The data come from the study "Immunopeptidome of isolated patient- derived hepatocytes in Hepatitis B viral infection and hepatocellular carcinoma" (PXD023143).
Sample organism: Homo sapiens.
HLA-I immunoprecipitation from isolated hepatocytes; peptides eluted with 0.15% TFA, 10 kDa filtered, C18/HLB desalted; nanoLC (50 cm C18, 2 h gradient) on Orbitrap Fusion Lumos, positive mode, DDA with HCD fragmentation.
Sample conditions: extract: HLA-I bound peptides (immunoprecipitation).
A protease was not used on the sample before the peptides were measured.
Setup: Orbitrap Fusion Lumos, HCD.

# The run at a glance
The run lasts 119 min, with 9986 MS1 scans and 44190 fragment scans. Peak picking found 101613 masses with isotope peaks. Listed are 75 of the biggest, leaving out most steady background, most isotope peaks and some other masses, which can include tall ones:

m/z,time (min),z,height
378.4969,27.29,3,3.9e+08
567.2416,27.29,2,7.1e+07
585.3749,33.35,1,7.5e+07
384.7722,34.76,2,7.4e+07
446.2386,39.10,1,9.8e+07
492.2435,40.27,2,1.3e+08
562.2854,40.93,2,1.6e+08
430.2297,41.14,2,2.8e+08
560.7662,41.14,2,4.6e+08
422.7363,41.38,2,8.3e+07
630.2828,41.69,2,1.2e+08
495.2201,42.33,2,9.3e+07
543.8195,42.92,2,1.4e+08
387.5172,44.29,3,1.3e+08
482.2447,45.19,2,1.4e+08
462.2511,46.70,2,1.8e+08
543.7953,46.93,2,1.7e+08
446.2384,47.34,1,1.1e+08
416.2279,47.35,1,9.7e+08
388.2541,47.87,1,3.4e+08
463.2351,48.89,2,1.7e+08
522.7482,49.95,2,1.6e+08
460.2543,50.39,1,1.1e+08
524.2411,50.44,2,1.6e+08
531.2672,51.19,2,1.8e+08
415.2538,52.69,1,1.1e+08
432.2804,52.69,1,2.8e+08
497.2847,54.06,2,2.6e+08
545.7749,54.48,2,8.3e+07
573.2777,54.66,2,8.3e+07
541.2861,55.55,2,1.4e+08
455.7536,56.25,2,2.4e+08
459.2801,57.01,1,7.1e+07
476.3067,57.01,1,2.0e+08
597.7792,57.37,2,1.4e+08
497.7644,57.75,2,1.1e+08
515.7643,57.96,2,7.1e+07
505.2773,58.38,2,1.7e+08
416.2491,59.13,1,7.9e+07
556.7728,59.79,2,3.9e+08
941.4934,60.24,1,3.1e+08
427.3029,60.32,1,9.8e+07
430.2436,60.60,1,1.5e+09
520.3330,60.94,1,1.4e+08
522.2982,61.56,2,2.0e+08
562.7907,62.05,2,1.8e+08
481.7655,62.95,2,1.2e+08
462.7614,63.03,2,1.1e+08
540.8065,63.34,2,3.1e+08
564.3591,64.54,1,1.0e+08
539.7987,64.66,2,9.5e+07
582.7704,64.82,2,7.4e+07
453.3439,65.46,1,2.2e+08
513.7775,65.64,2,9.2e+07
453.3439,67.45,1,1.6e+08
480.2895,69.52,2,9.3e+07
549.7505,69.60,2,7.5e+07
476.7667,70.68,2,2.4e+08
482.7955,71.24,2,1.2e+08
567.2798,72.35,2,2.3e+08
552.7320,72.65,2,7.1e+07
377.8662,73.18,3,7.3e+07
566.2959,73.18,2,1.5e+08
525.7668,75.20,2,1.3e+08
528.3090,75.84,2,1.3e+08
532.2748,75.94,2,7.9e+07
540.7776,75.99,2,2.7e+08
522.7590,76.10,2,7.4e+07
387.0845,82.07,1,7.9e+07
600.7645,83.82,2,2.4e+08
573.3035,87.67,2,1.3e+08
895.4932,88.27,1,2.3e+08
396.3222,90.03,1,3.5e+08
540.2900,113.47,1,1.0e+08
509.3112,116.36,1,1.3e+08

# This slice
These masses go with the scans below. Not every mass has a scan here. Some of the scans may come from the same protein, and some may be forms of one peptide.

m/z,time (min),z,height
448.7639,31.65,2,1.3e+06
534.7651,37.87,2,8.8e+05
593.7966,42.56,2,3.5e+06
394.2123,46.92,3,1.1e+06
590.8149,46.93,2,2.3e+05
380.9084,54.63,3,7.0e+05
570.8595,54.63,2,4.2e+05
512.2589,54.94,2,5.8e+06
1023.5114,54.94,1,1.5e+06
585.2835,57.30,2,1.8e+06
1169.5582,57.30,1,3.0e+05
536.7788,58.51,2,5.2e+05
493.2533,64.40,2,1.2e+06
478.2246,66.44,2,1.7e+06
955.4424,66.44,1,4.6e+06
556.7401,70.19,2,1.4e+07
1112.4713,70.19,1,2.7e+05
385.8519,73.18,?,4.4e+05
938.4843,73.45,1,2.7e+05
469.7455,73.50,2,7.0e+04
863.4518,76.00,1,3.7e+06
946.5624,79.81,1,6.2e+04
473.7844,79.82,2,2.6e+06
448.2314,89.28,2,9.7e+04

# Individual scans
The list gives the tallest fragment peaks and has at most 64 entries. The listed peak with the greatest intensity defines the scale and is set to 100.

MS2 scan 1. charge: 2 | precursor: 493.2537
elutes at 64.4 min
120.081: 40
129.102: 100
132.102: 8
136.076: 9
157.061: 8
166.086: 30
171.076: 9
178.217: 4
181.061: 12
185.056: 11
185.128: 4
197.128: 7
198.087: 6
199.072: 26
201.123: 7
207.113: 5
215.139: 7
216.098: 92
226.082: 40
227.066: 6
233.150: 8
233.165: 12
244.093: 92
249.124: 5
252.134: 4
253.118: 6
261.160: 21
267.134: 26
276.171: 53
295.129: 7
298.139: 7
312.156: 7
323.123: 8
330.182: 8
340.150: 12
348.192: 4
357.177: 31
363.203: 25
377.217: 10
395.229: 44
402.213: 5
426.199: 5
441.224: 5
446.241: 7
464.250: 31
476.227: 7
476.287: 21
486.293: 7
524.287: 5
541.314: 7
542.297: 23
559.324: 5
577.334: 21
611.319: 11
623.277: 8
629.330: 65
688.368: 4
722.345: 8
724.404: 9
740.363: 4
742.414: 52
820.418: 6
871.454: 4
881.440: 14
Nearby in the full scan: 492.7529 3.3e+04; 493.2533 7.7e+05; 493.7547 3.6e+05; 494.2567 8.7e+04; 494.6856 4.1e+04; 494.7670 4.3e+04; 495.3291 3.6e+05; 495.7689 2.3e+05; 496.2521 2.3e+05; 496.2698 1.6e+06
Suggested sequence: NELSFKTF - almost certain, 99%
Source protein: Apolipoprotein B-100 (APOB, P04114)
Annotated peaks:
  120.081 imm(F)
  166.086 y1
  201.123 int. LS
  216.098 a2
  226.082 b2-H2O
  227.066 b2-NH3
  244.093 b2
  249.124 y2-H2O
  267.134 y2
  276.171 int. FK
  330.182 int. LSF-H2O
  340.150 b3-NH3
  348.192 int. LSF
  357.177 b3
  363.203 int. SFK
  377.217 y3-H2O
  395.229 y3
  426.199 b4-H2O
  464.250 int. SFKT
  476.287 int. LSFK
  524.287 y4-H2O
  542.297 y4
  611.319 y5-H2O
  629.330 y5
  724.404 y6-H2O
  742.414 y6
  820.418 b7
  871.454 y7

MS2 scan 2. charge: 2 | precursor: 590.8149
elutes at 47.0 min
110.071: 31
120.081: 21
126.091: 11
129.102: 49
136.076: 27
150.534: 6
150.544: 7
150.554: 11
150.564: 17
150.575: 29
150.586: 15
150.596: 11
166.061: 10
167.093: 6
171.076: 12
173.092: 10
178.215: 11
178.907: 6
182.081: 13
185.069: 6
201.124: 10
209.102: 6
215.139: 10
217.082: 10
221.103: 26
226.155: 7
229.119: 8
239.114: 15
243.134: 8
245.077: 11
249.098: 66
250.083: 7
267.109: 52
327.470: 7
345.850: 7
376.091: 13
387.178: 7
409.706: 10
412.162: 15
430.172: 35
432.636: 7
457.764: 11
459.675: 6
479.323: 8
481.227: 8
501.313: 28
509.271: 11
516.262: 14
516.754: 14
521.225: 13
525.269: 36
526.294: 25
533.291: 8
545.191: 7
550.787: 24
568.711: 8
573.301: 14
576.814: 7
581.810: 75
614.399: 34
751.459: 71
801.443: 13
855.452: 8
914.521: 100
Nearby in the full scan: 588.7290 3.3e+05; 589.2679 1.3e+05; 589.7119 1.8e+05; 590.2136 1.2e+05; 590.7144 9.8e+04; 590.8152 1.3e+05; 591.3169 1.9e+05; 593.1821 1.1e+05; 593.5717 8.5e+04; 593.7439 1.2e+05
Suggested sequence: EHYHIRVNL - almost certain, 99%
Source protein: Apolipoprotein B-100 (APOB, P04114)
Annotated peaks:
  110.071 imm(H)
  136.076 imm(Y)
  229.119 y2-NH3
  239.114 a2
  249.098 b2-H2O
  267.109 b2
  409.706 b6-H2O^2
  412.162 b3-H2O
  430.172 b3
  457.764 y7^2
  501.313 y4
  516.262 b8-H2O^2
  516.754 b8-NH3^2
  525.269 b8^2
  526.294 y8^2
  581.810 precursor-H2O^2
  614.399 y5
  751.459 y6
  914.521 y7

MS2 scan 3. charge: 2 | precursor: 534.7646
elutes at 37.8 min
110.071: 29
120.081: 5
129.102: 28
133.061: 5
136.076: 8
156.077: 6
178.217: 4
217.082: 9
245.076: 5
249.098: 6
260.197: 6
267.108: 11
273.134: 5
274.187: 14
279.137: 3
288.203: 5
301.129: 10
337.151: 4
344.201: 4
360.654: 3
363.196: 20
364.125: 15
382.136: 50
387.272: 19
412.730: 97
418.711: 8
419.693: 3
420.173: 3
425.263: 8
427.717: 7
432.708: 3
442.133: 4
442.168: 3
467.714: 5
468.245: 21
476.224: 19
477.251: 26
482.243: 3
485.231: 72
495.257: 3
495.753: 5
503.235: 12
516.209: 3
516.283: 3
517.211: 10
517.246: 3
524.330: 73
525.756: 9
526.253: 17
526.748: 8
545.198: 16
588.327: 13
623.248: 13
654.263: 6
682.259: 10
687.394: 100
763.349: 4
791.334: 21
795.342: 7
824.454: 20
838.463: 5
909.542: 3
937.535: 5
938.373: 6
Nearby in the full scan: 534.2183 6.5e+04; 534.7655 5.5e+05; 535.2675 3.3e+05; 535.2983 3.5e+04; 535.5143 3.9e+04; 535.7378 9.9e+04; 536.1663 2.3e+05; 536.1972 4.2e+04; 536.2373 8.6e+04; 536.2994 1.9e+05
Suggested sequence: DEHYHIRV - almost certain, 99%
Source protein: Apolipoprotein B-100 (APOB, P04114)
Annotated peaks:
  110.071 imm(H)
  136.076 imm(Y)
  217.082 a2
  245.076 b2
  249.098 int. EH-H2O
  267.108 int. EH
  273.134 int. HY-CO
  274.187 y2
  301.129 int. HY
  344.201 y5^2
  364.125 b3-H2O
  382.136 b3
  387.272 y3
  412.730 y6^2
  467.714 b7-NH3^2
  468.245 y7-H2O^2
  476.224 b7^2
  477.251 y7^2
  524.330 y4
  525.756 precursor-H2O^2
  526.253 precursor-NH3^2
  545.198 b4
  654.263 a5
  682.259 b5
  687.394 y5
  795.342 b6
  824.454 y6

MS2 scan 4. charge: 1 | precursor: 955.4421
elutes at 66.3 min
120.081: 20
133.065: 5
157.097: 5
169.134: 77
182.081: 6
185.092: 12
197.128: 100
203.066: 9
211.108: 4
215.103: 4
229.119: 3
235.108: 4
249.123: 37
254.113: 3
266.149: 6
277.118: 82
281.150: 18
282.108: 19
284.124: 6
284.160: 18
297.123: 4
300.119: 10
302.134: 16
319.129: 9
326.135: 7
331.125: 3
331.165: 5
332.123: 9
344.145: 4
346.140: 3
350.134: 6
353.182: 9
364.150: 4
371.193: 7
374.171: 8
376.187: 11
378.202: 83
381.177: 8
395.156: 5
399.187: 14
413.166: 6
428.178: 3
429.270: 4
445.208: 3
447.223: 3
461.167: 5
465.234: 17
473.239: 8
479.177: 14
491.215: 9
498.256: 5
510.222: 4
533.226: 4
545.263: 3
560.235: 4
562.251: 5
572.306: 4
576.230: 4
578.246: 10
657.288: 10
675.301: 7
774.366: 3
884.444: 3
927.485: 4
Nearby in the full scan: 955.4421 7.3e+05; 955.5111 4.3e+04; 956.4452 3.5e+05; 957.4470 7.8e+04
Suggested sequence: FEVDSPVY - almost certain, 99%
Source protein: Apolipoprotein B-100 (APOB, P04114)
Annotated peaks:
  120.081 imm(F)
  157.097 int. SP-CO
  169.134 int. PV-CO
  182.081 y1
  185.092 int. SP
  197.128 int. PV
  203.066 int. DS
  211.108 int. EV-H2O
  215.103 int. VD
  229.119 int. EV
  249.123 a2
  266.149 int. SPV-H2O
  277.118 b2
  281.150 y2
  282.108 int. DSP-H2O
  284.124 int. VDS-H2O
  284.160 int. SPV
  300.119 int. DSP
  302.134 int. VDS
  326.135 int. EVD-H2O
  344.145 int. EVD
  376.187 b3
  378.202 y3
  399.187 int. VDSP
  447.223 y4-H2O
  465.234 y4
  491.215 b4
  560.235 b5-H2O
  562.251 y5-H2O
  578.246 b5
  657.288 b6-H2O
  675.301 b6
  774.366 b7

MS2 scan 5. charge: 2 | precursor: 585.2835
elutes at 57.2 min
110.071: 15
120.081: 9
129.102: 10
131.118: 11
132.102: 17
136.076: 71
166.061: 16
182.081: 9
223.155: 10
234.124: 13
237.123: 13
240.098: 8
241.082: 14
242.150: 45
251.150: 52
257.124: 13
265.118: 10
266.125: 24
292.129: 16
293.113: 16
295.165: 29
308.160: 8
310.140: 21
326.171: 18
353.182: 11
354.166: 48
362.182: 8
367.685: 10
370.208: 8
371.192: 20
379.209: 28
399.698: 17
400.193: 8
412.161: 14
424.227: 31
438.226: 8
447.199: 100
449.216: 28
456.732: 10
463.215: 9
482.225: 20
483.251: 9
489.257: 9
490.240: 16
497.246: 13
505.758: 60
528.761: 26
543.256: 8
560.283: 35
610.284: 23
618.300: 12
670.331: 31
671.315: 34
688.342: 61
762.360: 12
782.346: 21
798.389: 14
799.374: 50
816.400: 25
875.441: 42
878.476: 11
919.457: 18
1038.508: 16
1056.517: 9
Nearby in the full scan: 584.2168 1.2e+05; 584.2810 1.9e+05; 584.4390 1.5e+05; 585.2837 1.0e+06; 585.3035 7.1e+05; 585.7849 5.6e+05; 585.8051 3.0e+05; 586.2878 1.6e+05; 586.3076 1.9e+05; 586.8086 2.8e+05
Suggested sequence: (pyro)-QELQQIHQY - almost certain, 99%
Source protein: Apolipoprotein B-100 (APOB, P04114)
Annotated peaks:
  110.071 imm(H)
  136.076 imm(Y)
  182.081 y1
  241.082 b2
  242.150 int. LQ
  257.124 int. QQ
  266.125 int. HQ
  292.129 y2-H2O
  293.113 y2-NH3
  310.140 y2
  326.171 a3
  353.182 int. ELQ-H2O
  354.166 b3
  370.208 int. LQQ
  371.192 int. ELQ
  379.209 int. QIH
  400.193 y6-NH3^2
  447.199 y3
  456.732 y7-NH3^2
  482.225 b4
  543.256 y4-NH3
  560.283 y4
  610.284 b5
  671.315 y5-NH3
  688.342 y5
  799.374 y6-NH3
  816.400 y6
Apparently also in the isolation window: IHEKGFYYI, 2+, precursor 585.30. Ions: y1 132.102, b2 251.150, y2 295.165, b7 875.441, y7 919.457, b8 1038.508, y8 1056.517

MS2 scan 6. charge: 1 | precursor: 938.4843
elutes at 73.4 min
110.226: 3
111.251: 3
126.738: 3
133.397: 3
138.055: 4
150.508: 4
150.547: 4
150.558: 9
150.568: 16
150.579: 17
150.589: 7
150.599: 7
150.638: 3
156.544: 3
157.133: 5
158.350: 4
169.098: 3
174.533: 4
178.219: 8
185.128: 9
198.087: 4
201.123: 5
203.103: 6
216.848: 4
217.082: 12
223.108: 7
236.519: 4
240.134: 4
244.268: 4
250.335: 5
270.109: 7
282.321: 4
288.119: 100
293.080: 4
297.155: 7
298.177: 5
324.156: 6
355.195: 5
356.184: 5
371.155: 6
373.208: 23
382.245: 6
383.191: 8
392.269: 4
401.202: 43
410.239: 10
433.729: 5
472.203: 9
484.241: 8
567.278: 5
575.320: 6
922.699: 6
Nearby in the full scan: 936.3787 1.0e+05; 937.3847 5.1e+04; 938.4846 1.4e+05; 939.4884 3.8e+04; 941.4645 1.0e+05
Suggested sequence: SEALITTGF - almost certain, 99%
Source protein: Solute carrier organic anion transporter family member 4C1 (SLCO4C1, Q6ZQN7)
Annotated peaks:
  217.082 b2
  223.108 y2
  288.119 b3
  324.156 y3
  373.208 a4
  383.191 b4-H2O
  401.202 b4

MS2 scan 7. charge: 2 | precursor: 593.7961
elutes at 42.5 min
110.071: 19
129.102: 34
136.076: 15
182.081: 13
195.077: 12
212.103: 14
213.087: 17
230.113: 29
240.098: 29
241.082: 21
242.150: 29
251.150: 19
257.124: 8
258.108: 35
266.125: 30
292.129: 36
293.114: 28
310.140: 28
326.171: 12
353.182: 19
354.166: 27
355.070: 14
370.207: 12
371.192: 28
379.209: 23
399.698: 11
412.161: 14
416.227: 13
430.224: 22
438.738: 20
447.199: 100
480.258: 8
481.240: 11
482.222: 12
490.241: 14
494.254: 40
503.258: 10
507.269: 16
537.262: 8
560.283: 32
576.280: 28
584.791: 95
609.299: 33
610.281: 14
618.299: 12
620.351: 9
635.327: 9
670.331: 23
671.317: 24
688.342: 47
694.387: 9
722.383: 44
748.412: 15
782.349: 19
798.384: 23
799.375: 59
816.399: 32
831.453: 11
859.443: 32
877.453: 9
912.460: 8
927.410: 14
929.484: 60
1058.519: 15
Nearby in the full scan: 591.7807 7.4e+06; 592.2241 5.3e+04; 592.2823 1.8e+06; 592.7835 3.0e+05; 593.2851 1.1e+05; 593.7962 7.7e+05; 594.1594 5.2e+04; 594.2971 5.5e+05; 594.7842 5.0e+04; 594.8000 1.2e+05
Against scan 5, the neutral mass is about 17.03 Da heavier. The peaks in common include scan 5's y1, y2, y3, y4, y5 and y6. Moved by the same mass: scan 5's b2 to 258.108, b3 to 371.192.
Suggested sequence: QELQQIHQY - almost certain, 99%
Source protein: Apolipoprotein B-100 (APOB, P04114)
Annotated peaks:
  110.071 imm(H)
  136.076 imm(Y)
  182.081 y1
  230.113 a2
  240.098 b2-H2O
  241.082 b2-NH3
  242.150 int. LQ
  251.150 int. IH
  257.124 int. QQ
  258.108 b2
  266.125 int. HQ
  292.129 y2-H2O
  293.114 y2-NH3
  310.140 y2
  353.182 b3-H2O
  354.166 b3-NH3
  370.207 int. LQQ
  371.192 b3
  379.209 int. QIH
  430.224 b7-H2O^2
  447.199 y3
  481.240 b4-H2O
  482.222 b4-NH3
  494.254 b8-H2O^2
  503.258 b8^2
  507.269 int. QQIH
  560.283 y4
  584.791 precursor-H2O^2
  609.299 b5-H2O
  610.281 b5-NH3
  671.317 y5-NH3
  688.342 y5
  722.383 b6-H2O
  799.375 y6-NH3
  816.399 y6
  859.443 b7-H2O
  877.453 b7
  912.460 y7-NH3
  929.484 y7
  1058.519 y8

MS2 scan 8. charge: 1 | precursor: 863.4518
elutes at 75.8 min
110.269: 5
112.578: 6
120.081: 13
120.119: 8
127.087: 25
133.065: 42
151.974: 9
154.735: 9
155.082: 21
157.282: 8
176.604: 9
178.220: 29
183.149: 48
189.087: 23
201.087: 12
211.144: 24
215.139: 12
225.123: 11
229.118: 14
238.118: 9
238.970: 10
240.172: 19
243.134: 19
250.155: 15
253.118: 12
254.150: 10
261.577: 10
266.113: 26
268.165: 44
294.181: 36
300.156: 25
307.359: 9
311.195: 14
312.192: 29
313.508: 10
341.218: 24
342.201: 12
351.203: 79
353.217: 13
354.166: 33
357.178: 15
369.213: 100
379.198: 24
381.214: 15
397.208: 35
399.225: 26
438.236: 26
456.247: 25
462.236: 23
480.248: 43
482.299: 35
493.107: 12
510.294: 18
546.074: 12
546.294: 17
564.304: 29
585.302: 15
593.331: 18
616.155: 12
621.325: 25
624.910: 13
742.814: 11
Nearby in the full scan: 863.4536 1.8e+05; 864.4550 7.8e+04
Suggested sequence: IEGPLTSF - almost certain, 99%
Source protein: Apolipoprotein B-100 (APOB, P04114)
Annotated peaks:
  120.081 imm(F)
  215.139 a2
  243.134 b2
  253.118 y2
  268.165 int. GPL
  294.181 int. PLT-H2O
  300.156 b3
  312.192 int. PLT
  354.166 y3
  369.213 a4
  379.198 b4-H2O
  397.208 b4
  399.225 int. PLTS
  482.299 a5
  510.294 b5
  546.294 y5-H2O
  564.304 y5
  593.331 b6-H2O
  621.325 y6

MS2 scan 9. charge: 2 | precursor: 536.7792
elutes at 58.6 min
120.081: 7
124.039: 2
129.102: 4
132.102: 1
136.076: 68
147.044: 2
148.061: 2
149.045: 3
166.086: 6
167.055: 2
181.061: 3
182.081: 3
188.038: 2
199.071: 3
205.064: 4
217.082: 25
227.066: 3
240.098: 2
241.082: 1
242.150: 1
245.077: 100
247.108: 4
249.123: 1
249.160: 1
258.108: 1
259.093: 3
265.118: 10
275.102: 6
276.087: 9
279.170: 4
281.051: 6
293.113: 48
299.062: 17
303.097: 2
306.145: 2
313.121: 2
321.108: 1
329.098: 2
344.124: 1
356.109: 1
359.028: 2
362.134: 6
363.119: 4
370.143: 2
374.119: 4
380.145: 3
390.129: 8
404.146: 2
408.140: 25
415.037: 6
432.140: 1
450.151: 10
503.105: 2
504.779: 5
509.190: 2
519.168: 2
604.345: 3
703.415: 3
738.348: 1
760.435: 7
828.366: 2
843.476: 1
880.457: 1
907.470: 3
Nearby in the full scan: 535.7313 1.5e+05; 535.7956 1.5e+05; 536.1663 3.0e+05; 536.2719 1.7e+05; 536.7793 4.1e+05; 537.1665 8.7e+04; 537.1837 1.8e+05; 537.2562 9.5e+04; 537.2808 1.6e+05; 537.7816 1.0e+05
Suggested sequence: KYLQAVGM(ox)F - almost certain, 99%
Source protein: Cytoplasmic aconitate hydratase (ACO1, P21399)
Annotated peaks:
  120.081 imm(F)
  136.076 imm(Y)
  166.086 y1
  249.123 y2-CH4SO
  306.145 y3-CH4SO
  313.121 y2
  370.143 y3
  504.779 precursor-CH4SO^2
  604.345 b5
  703.415 b6
  760.435 b7
  843.476 b8-CH4SO
  880.457 y8-CH4SO
  907.470 b8

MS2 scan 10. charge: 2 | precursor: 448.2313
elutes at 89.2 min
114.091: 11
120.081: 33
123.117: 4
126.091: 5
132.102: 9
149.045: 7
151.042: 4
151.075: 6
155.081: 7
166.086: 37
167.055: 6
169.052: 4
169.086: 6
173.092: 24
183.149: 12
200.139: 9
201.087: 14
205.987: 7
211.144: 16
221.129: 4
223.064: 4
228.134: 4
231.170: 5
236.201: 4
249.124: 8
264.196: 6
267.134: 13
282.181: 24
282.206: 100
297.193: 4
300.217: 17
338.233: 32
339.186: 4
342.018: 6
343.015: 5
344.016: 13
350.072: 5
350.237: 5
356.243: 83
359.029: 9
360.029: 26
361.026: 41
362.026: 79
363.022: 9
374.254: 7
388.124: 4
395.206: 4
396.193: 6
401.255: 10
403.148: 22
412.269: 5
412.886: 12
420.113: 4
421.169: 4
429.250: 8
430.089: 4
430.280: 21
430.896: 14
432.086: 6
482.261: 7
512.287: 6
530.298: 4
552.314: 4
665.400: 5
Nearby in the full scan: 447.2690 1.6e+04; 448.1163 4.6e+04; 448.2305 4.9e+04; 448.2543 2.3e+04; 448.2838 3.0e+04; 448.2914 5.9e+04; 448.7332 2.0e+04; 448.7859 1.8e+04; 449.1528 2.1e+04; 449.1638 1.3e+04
Suggested sequence: AEPLAFTF - almost certain, 98%
Source protein: Apolipoprotein B-100 (APOB, P04114)
Annotated peaks:
  120.081 imm(F)
  166.086 y1
  173.092 a2
  201.087 b2
  249.124 y2-H2O
  267.134 y2
  396.193 y3-H2O
  482.261 b5

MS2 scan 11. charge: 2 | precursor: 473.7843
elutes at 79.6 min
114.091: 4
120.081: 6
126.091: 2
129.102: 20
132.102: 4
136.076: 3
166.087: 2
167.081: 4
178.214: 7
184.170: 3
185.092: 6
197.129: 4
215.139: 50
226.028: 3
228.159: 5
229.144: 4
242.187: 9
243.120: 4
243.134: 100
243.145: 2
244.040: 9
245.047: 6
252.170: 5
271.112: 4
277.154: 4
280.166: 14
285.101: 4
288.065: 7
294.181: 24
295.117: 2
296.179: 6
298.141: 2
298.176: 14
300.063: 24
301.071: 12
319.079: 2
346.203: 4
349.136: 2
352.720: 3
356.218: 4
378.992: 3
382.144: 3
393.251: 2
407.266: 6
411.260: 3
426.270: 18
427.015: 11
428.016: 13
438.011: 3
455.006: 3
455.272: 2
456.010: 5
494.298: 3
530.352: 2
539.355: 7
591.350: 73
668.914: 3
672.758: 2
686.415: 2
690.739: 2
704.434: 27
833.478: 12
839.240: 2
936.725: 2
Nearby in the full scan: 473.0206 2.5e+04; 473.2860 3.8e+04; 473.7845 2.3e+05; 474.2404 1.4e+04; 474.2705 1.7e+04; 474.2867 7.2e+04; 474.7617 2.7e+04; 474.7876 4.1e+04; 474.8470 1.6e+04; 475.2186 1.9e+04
Suggested sequence: IEIPSIKF - almost certain, 99%
Source protein: Apolipoprotein B-100 (APOB, P04114)
Annotated peaks:
  120.081 imm(F)
  166.087 y1
  167.081 int. PS-H2O
  185.092 int. PS
  215.139 a2
  242.187 int. IK
  243.134 b2
  277.154 y2-NH3
  280.166 int. IPS-H2O
  294.181 y2
  296.179 y5^2
  298.176 int. IPS
  352.720 y6^2
  356.218 b3
  407.266 y3
  411.260 int. IPSI
  426.270 int. PSIK
  494.298 y4
  591.350 y5
  704.434 y6
  833.478 y7

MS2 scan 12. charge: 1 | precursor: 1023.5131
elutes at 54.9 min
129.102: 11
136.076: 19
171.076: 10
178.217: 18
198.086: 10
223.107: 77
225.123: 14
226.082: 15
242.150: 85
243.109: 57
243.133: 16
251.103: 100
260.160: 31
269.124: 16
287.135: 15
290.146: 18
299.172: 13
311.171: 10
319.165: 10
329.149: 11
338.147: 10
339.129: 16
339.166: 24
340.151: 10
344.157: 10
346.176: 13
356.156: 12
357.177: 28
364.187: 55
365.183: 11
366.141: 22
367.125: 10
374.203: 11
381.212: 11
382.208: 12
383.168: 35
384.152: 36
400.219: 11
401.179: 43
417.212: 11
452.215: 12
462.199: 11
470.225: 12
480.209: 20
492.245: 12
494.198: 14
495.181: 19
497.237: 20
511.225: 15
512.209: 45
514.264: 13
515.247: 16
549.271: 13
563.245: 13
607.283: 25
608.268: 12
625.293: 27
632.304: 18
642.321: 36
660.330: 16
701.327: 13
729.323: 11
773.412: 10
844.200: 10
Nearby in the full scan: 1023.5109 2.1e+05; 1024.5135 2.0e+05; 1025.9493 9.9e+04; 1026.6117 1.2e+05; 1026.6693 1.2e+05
Suggested sequence: SYLQGTNQI - almost certain, 99%
Source protein: Apolipoprotein B-100 (APOB, P04114)
Annotated peaks:
  136.076 imm(Y)
  223.107 a2
  242.150 y2-H2O
  251.103 b2
  260.160 y2
  269.124 int. QGT-H2O
  287.135 int. QGT
  299.172 int. LQG
  344.157 int. TNQ
  364.187 b3
  374.203 y3
  400.219 int. LQGT
  401.179 int. QGTN
  492.245 b4
  514.264 y5-H2O
  515.247 y5-NH3
  549.271 b5
  632.304 b6-H2O
  642.321 y6-H2O
  660.330 y6
  773.412 y7

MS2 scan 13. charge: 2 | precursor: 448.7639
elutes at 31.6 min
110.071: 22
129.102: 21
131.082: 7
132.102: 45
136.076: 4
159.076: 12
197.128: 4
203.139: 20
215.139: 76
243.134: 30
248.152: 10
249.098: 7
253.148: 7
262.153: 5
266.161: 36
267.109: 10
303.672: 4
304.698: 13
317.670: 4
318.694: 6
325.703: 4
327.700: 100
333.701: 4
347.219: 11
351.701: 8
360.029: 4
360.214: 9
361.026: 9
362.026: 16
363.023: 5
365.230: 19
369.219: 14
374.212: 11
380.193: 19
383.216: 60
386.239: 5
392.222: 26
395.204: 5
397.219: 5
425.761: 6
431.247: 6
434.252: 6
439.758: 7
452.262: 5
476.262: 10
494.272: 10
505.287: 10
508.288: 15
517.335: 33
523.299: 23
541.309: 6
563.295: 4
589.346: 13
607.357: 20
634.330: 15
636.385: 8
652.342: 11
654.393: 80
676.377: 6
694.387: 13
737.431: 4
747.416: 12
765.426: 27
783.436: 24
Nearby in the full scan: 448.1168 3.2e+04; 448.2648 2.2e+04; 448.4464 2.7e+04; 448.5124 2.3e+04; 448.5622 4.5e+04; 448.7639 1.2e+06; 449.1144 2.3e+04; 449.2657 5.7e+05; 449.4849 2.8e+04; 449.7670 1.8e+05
Suggested sequence: LEHKVSAL - almost certain, 99%
Source protein: Apolipoprotein B-100 (APOB, P04114)
Annotated peaks:
  110.071 imm(H)
  131.082 int. SA-CO
  132.102 y1
  159.076 int. SA
  203.139 y2
  215.139 a2
  243.134 b2
  249.098 int. EH-H2O
  266.161 int. HK
  267.109 int. EH
  318.694 y6-H2O^2
  327.700 y6^2
  365.230 int. HKV
  374.212 b7-H2O^2
  380.193 b3
  383.216 b7^2
  386.239 int. KVSA
  392.222 y7^2
  395.204 int. EHK
  439.758 precursor-H2O^2
  452.262 int. HKVS
  494.272 int. EHKV
  508.288 b4
  517.335 y5
  589.346 b5-H2O
  607.357 b5
  636.385 y6-H2O
  654.393 y6
  676.377 b6-H2O
  694.387 b6
  737.431 a7
  747.416 b7-H2O
  765.426 b7
  783.436 y7

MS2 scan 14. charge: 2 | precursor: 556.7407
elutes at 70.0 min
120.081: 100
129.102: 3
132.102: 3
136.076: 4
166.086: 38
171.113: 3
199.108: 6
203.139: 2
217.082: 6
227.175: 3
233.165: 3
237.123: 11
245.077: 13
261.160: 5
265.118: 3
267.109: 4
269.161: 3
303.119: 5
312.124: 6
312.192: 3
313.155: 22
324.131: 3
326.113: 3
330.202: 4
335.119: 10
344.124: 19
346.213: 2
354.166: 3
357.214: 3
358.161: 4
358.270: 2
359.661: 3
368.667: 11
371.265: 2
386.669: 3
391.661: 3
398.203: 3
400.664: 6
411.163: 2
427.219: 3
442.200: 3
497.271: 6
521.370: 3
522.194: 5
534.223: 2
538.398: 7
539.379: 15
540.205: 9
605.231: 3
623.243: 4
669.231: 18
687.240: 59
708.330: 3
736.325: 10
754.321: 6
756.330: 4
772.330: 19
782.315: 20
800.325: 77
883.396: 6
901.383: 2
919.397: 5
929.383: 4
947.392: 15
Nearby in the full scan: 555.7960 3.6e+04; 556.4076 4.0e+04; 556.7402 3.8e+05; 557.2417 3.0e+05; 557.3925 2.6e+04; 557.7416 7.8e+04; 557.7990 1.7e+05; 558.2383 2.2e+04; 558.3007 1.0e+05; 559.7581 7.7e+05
Suggested sequence: EHGSEM(ox)LFF - almost certain, 99%
Source protein: Apolipoprotein B-100 (APOB, P04114)
Annotated peaks:
  120.081 imm(F)
  166.086 y1
  217.082 int. SE
  233.165 int. LF-CO
  261.160 int. LF
  267.109 b2
  313.155 y2
  324.131 b3
  335.119 b6-H2O^2
  344.124 b6^2
  391.661 b7-H2O^2
  400.664 b7^2
  411.163 b4
  522.194 b5-H2O
  540.205 b5
  623.243 b6-CH4SO
  669.231 b6-H2O
  687.240 b6
  736.325 b7-CH4SO
  772.330 a7
  782.315 b7-H2O
  800.325 b7
  883.396 b8-CH4SO
  919.397 a8
  929.383 b8-H2O
  947.392 b8

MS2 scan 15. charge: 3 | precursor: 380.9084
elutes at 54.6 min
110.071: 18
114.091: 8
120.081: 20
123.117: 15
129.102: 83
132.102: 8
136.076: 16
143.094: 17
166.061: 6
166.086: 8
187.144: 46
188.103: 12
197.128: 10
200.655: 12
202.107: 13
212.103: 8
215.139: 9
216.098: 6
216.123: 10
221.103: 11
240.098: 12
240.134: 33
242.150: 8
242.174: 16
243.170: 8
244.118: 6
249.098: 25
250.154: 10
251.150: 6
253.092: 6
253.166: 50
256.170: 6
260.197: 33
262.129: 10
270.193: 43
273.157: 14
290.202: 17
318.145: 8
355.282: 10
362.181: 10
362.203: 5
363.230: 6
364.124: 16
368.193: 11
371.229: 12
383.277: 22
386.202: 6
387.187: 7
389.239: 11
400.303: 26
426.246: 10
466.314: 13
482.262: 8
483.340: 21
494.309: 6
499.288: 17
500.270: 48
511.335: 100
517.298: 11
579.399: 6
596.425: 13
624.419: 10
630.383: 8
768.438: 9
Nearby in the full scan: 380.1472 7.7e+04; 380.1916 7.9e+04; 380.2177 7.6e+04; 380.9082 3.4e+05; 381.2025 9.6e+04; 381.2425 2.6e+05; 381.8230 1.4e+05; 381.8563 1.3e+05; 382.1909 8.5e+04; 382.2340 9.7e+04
Suggested sequence: IRIQIQEKL - almost certain, 99%
Source protein: Apolipoprotein B-100 (APOB, P04114)
Annotated peaks:
  114.091 y1-H2O
  132.102 y1
  243.170 y2-NH3
  253.166 b2-NH3
  256.170 b4^2
  260.197 y2
  270.193 b2
  355.282 a3
  368.193 int. QEK-H2O
  371.229 y3-H2O
  383.277 b3
  386.202 int. QEK
  389.239 y3
  483.340 a4
  494.309 b4-NH3
  499.288 y4-H2O
  500.270 y4-NH3
  511.335 b4
  517.298 y4
  596.425 a5
  624.419 b5
  630.383 y5

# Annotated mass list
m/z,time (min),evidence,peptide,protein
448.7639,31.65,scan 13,LEHKVSAL,APOB
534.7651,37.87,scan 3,DEHYHIRV,APOB
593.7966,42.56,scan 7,QELQQIHQY,APOB
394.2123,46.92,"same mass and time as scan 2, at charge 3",EHYHIRVNL,APOB
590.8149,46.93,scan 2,EHYHIRVNL,APOB
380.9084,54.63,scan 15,IRIQIQEKL,APOB
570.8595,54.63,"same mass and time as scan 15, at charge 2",IRIQIQEKL,APOB
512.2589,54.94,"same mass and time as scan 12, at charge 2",SYLQGTNQI,APOB
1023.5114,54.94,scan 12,SYLQGTNQI,APOB
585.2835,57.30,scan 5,(pyro)-QELQQIHQY,APOB
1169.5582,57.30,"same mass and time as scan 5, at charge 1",(pyro)-QELQQIHQY,APOB
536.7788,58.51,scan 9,KYLQAVGM(ox)F,ACO1
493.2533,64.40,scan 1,NELSFKTF,APOB
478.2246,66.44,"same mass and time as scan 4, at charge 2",FEVDSPVY,APOB
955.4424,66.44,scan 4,FEVDSPVY,APOB
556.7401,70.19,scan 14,EHGSEM(ox)LFF,APOB
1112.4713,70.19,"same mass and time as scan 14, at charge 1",EHGSEM(ox)LFF,APOB
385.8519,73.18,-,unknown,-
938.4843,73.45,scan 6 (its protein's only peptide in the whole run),SEALITTGF,SLCO4C1 (rests on one peptide)
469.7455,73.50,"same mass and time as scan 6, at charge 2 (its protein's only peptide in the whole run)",SEALITTGF,SLCO4C1 (rests on one peptide)
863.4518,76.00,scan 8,IEGPLTSF,APOB
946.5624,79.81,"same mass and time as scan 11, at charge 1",IEIPSIKF,APOB
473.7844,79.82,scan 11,IEIPSIKF,APOB
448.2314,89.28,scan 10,AEPLAFTF,APOB

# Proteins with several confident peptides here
- Scans 1, 2, 3, 4, 5, 7, 8, 10, 11, 12, 13, 14 and 15: 12 peptides of Apolipoprotein B-100 (APOB, P04114). These scans cover residues 1525-1533, 1935-1942, 1964-1971, 2213-2222, 2258-2266, 2405-2412, 2838-2846, 2950-2957, 3862-3869, 3887-3894 and 4372-4380 of its 4563 residues.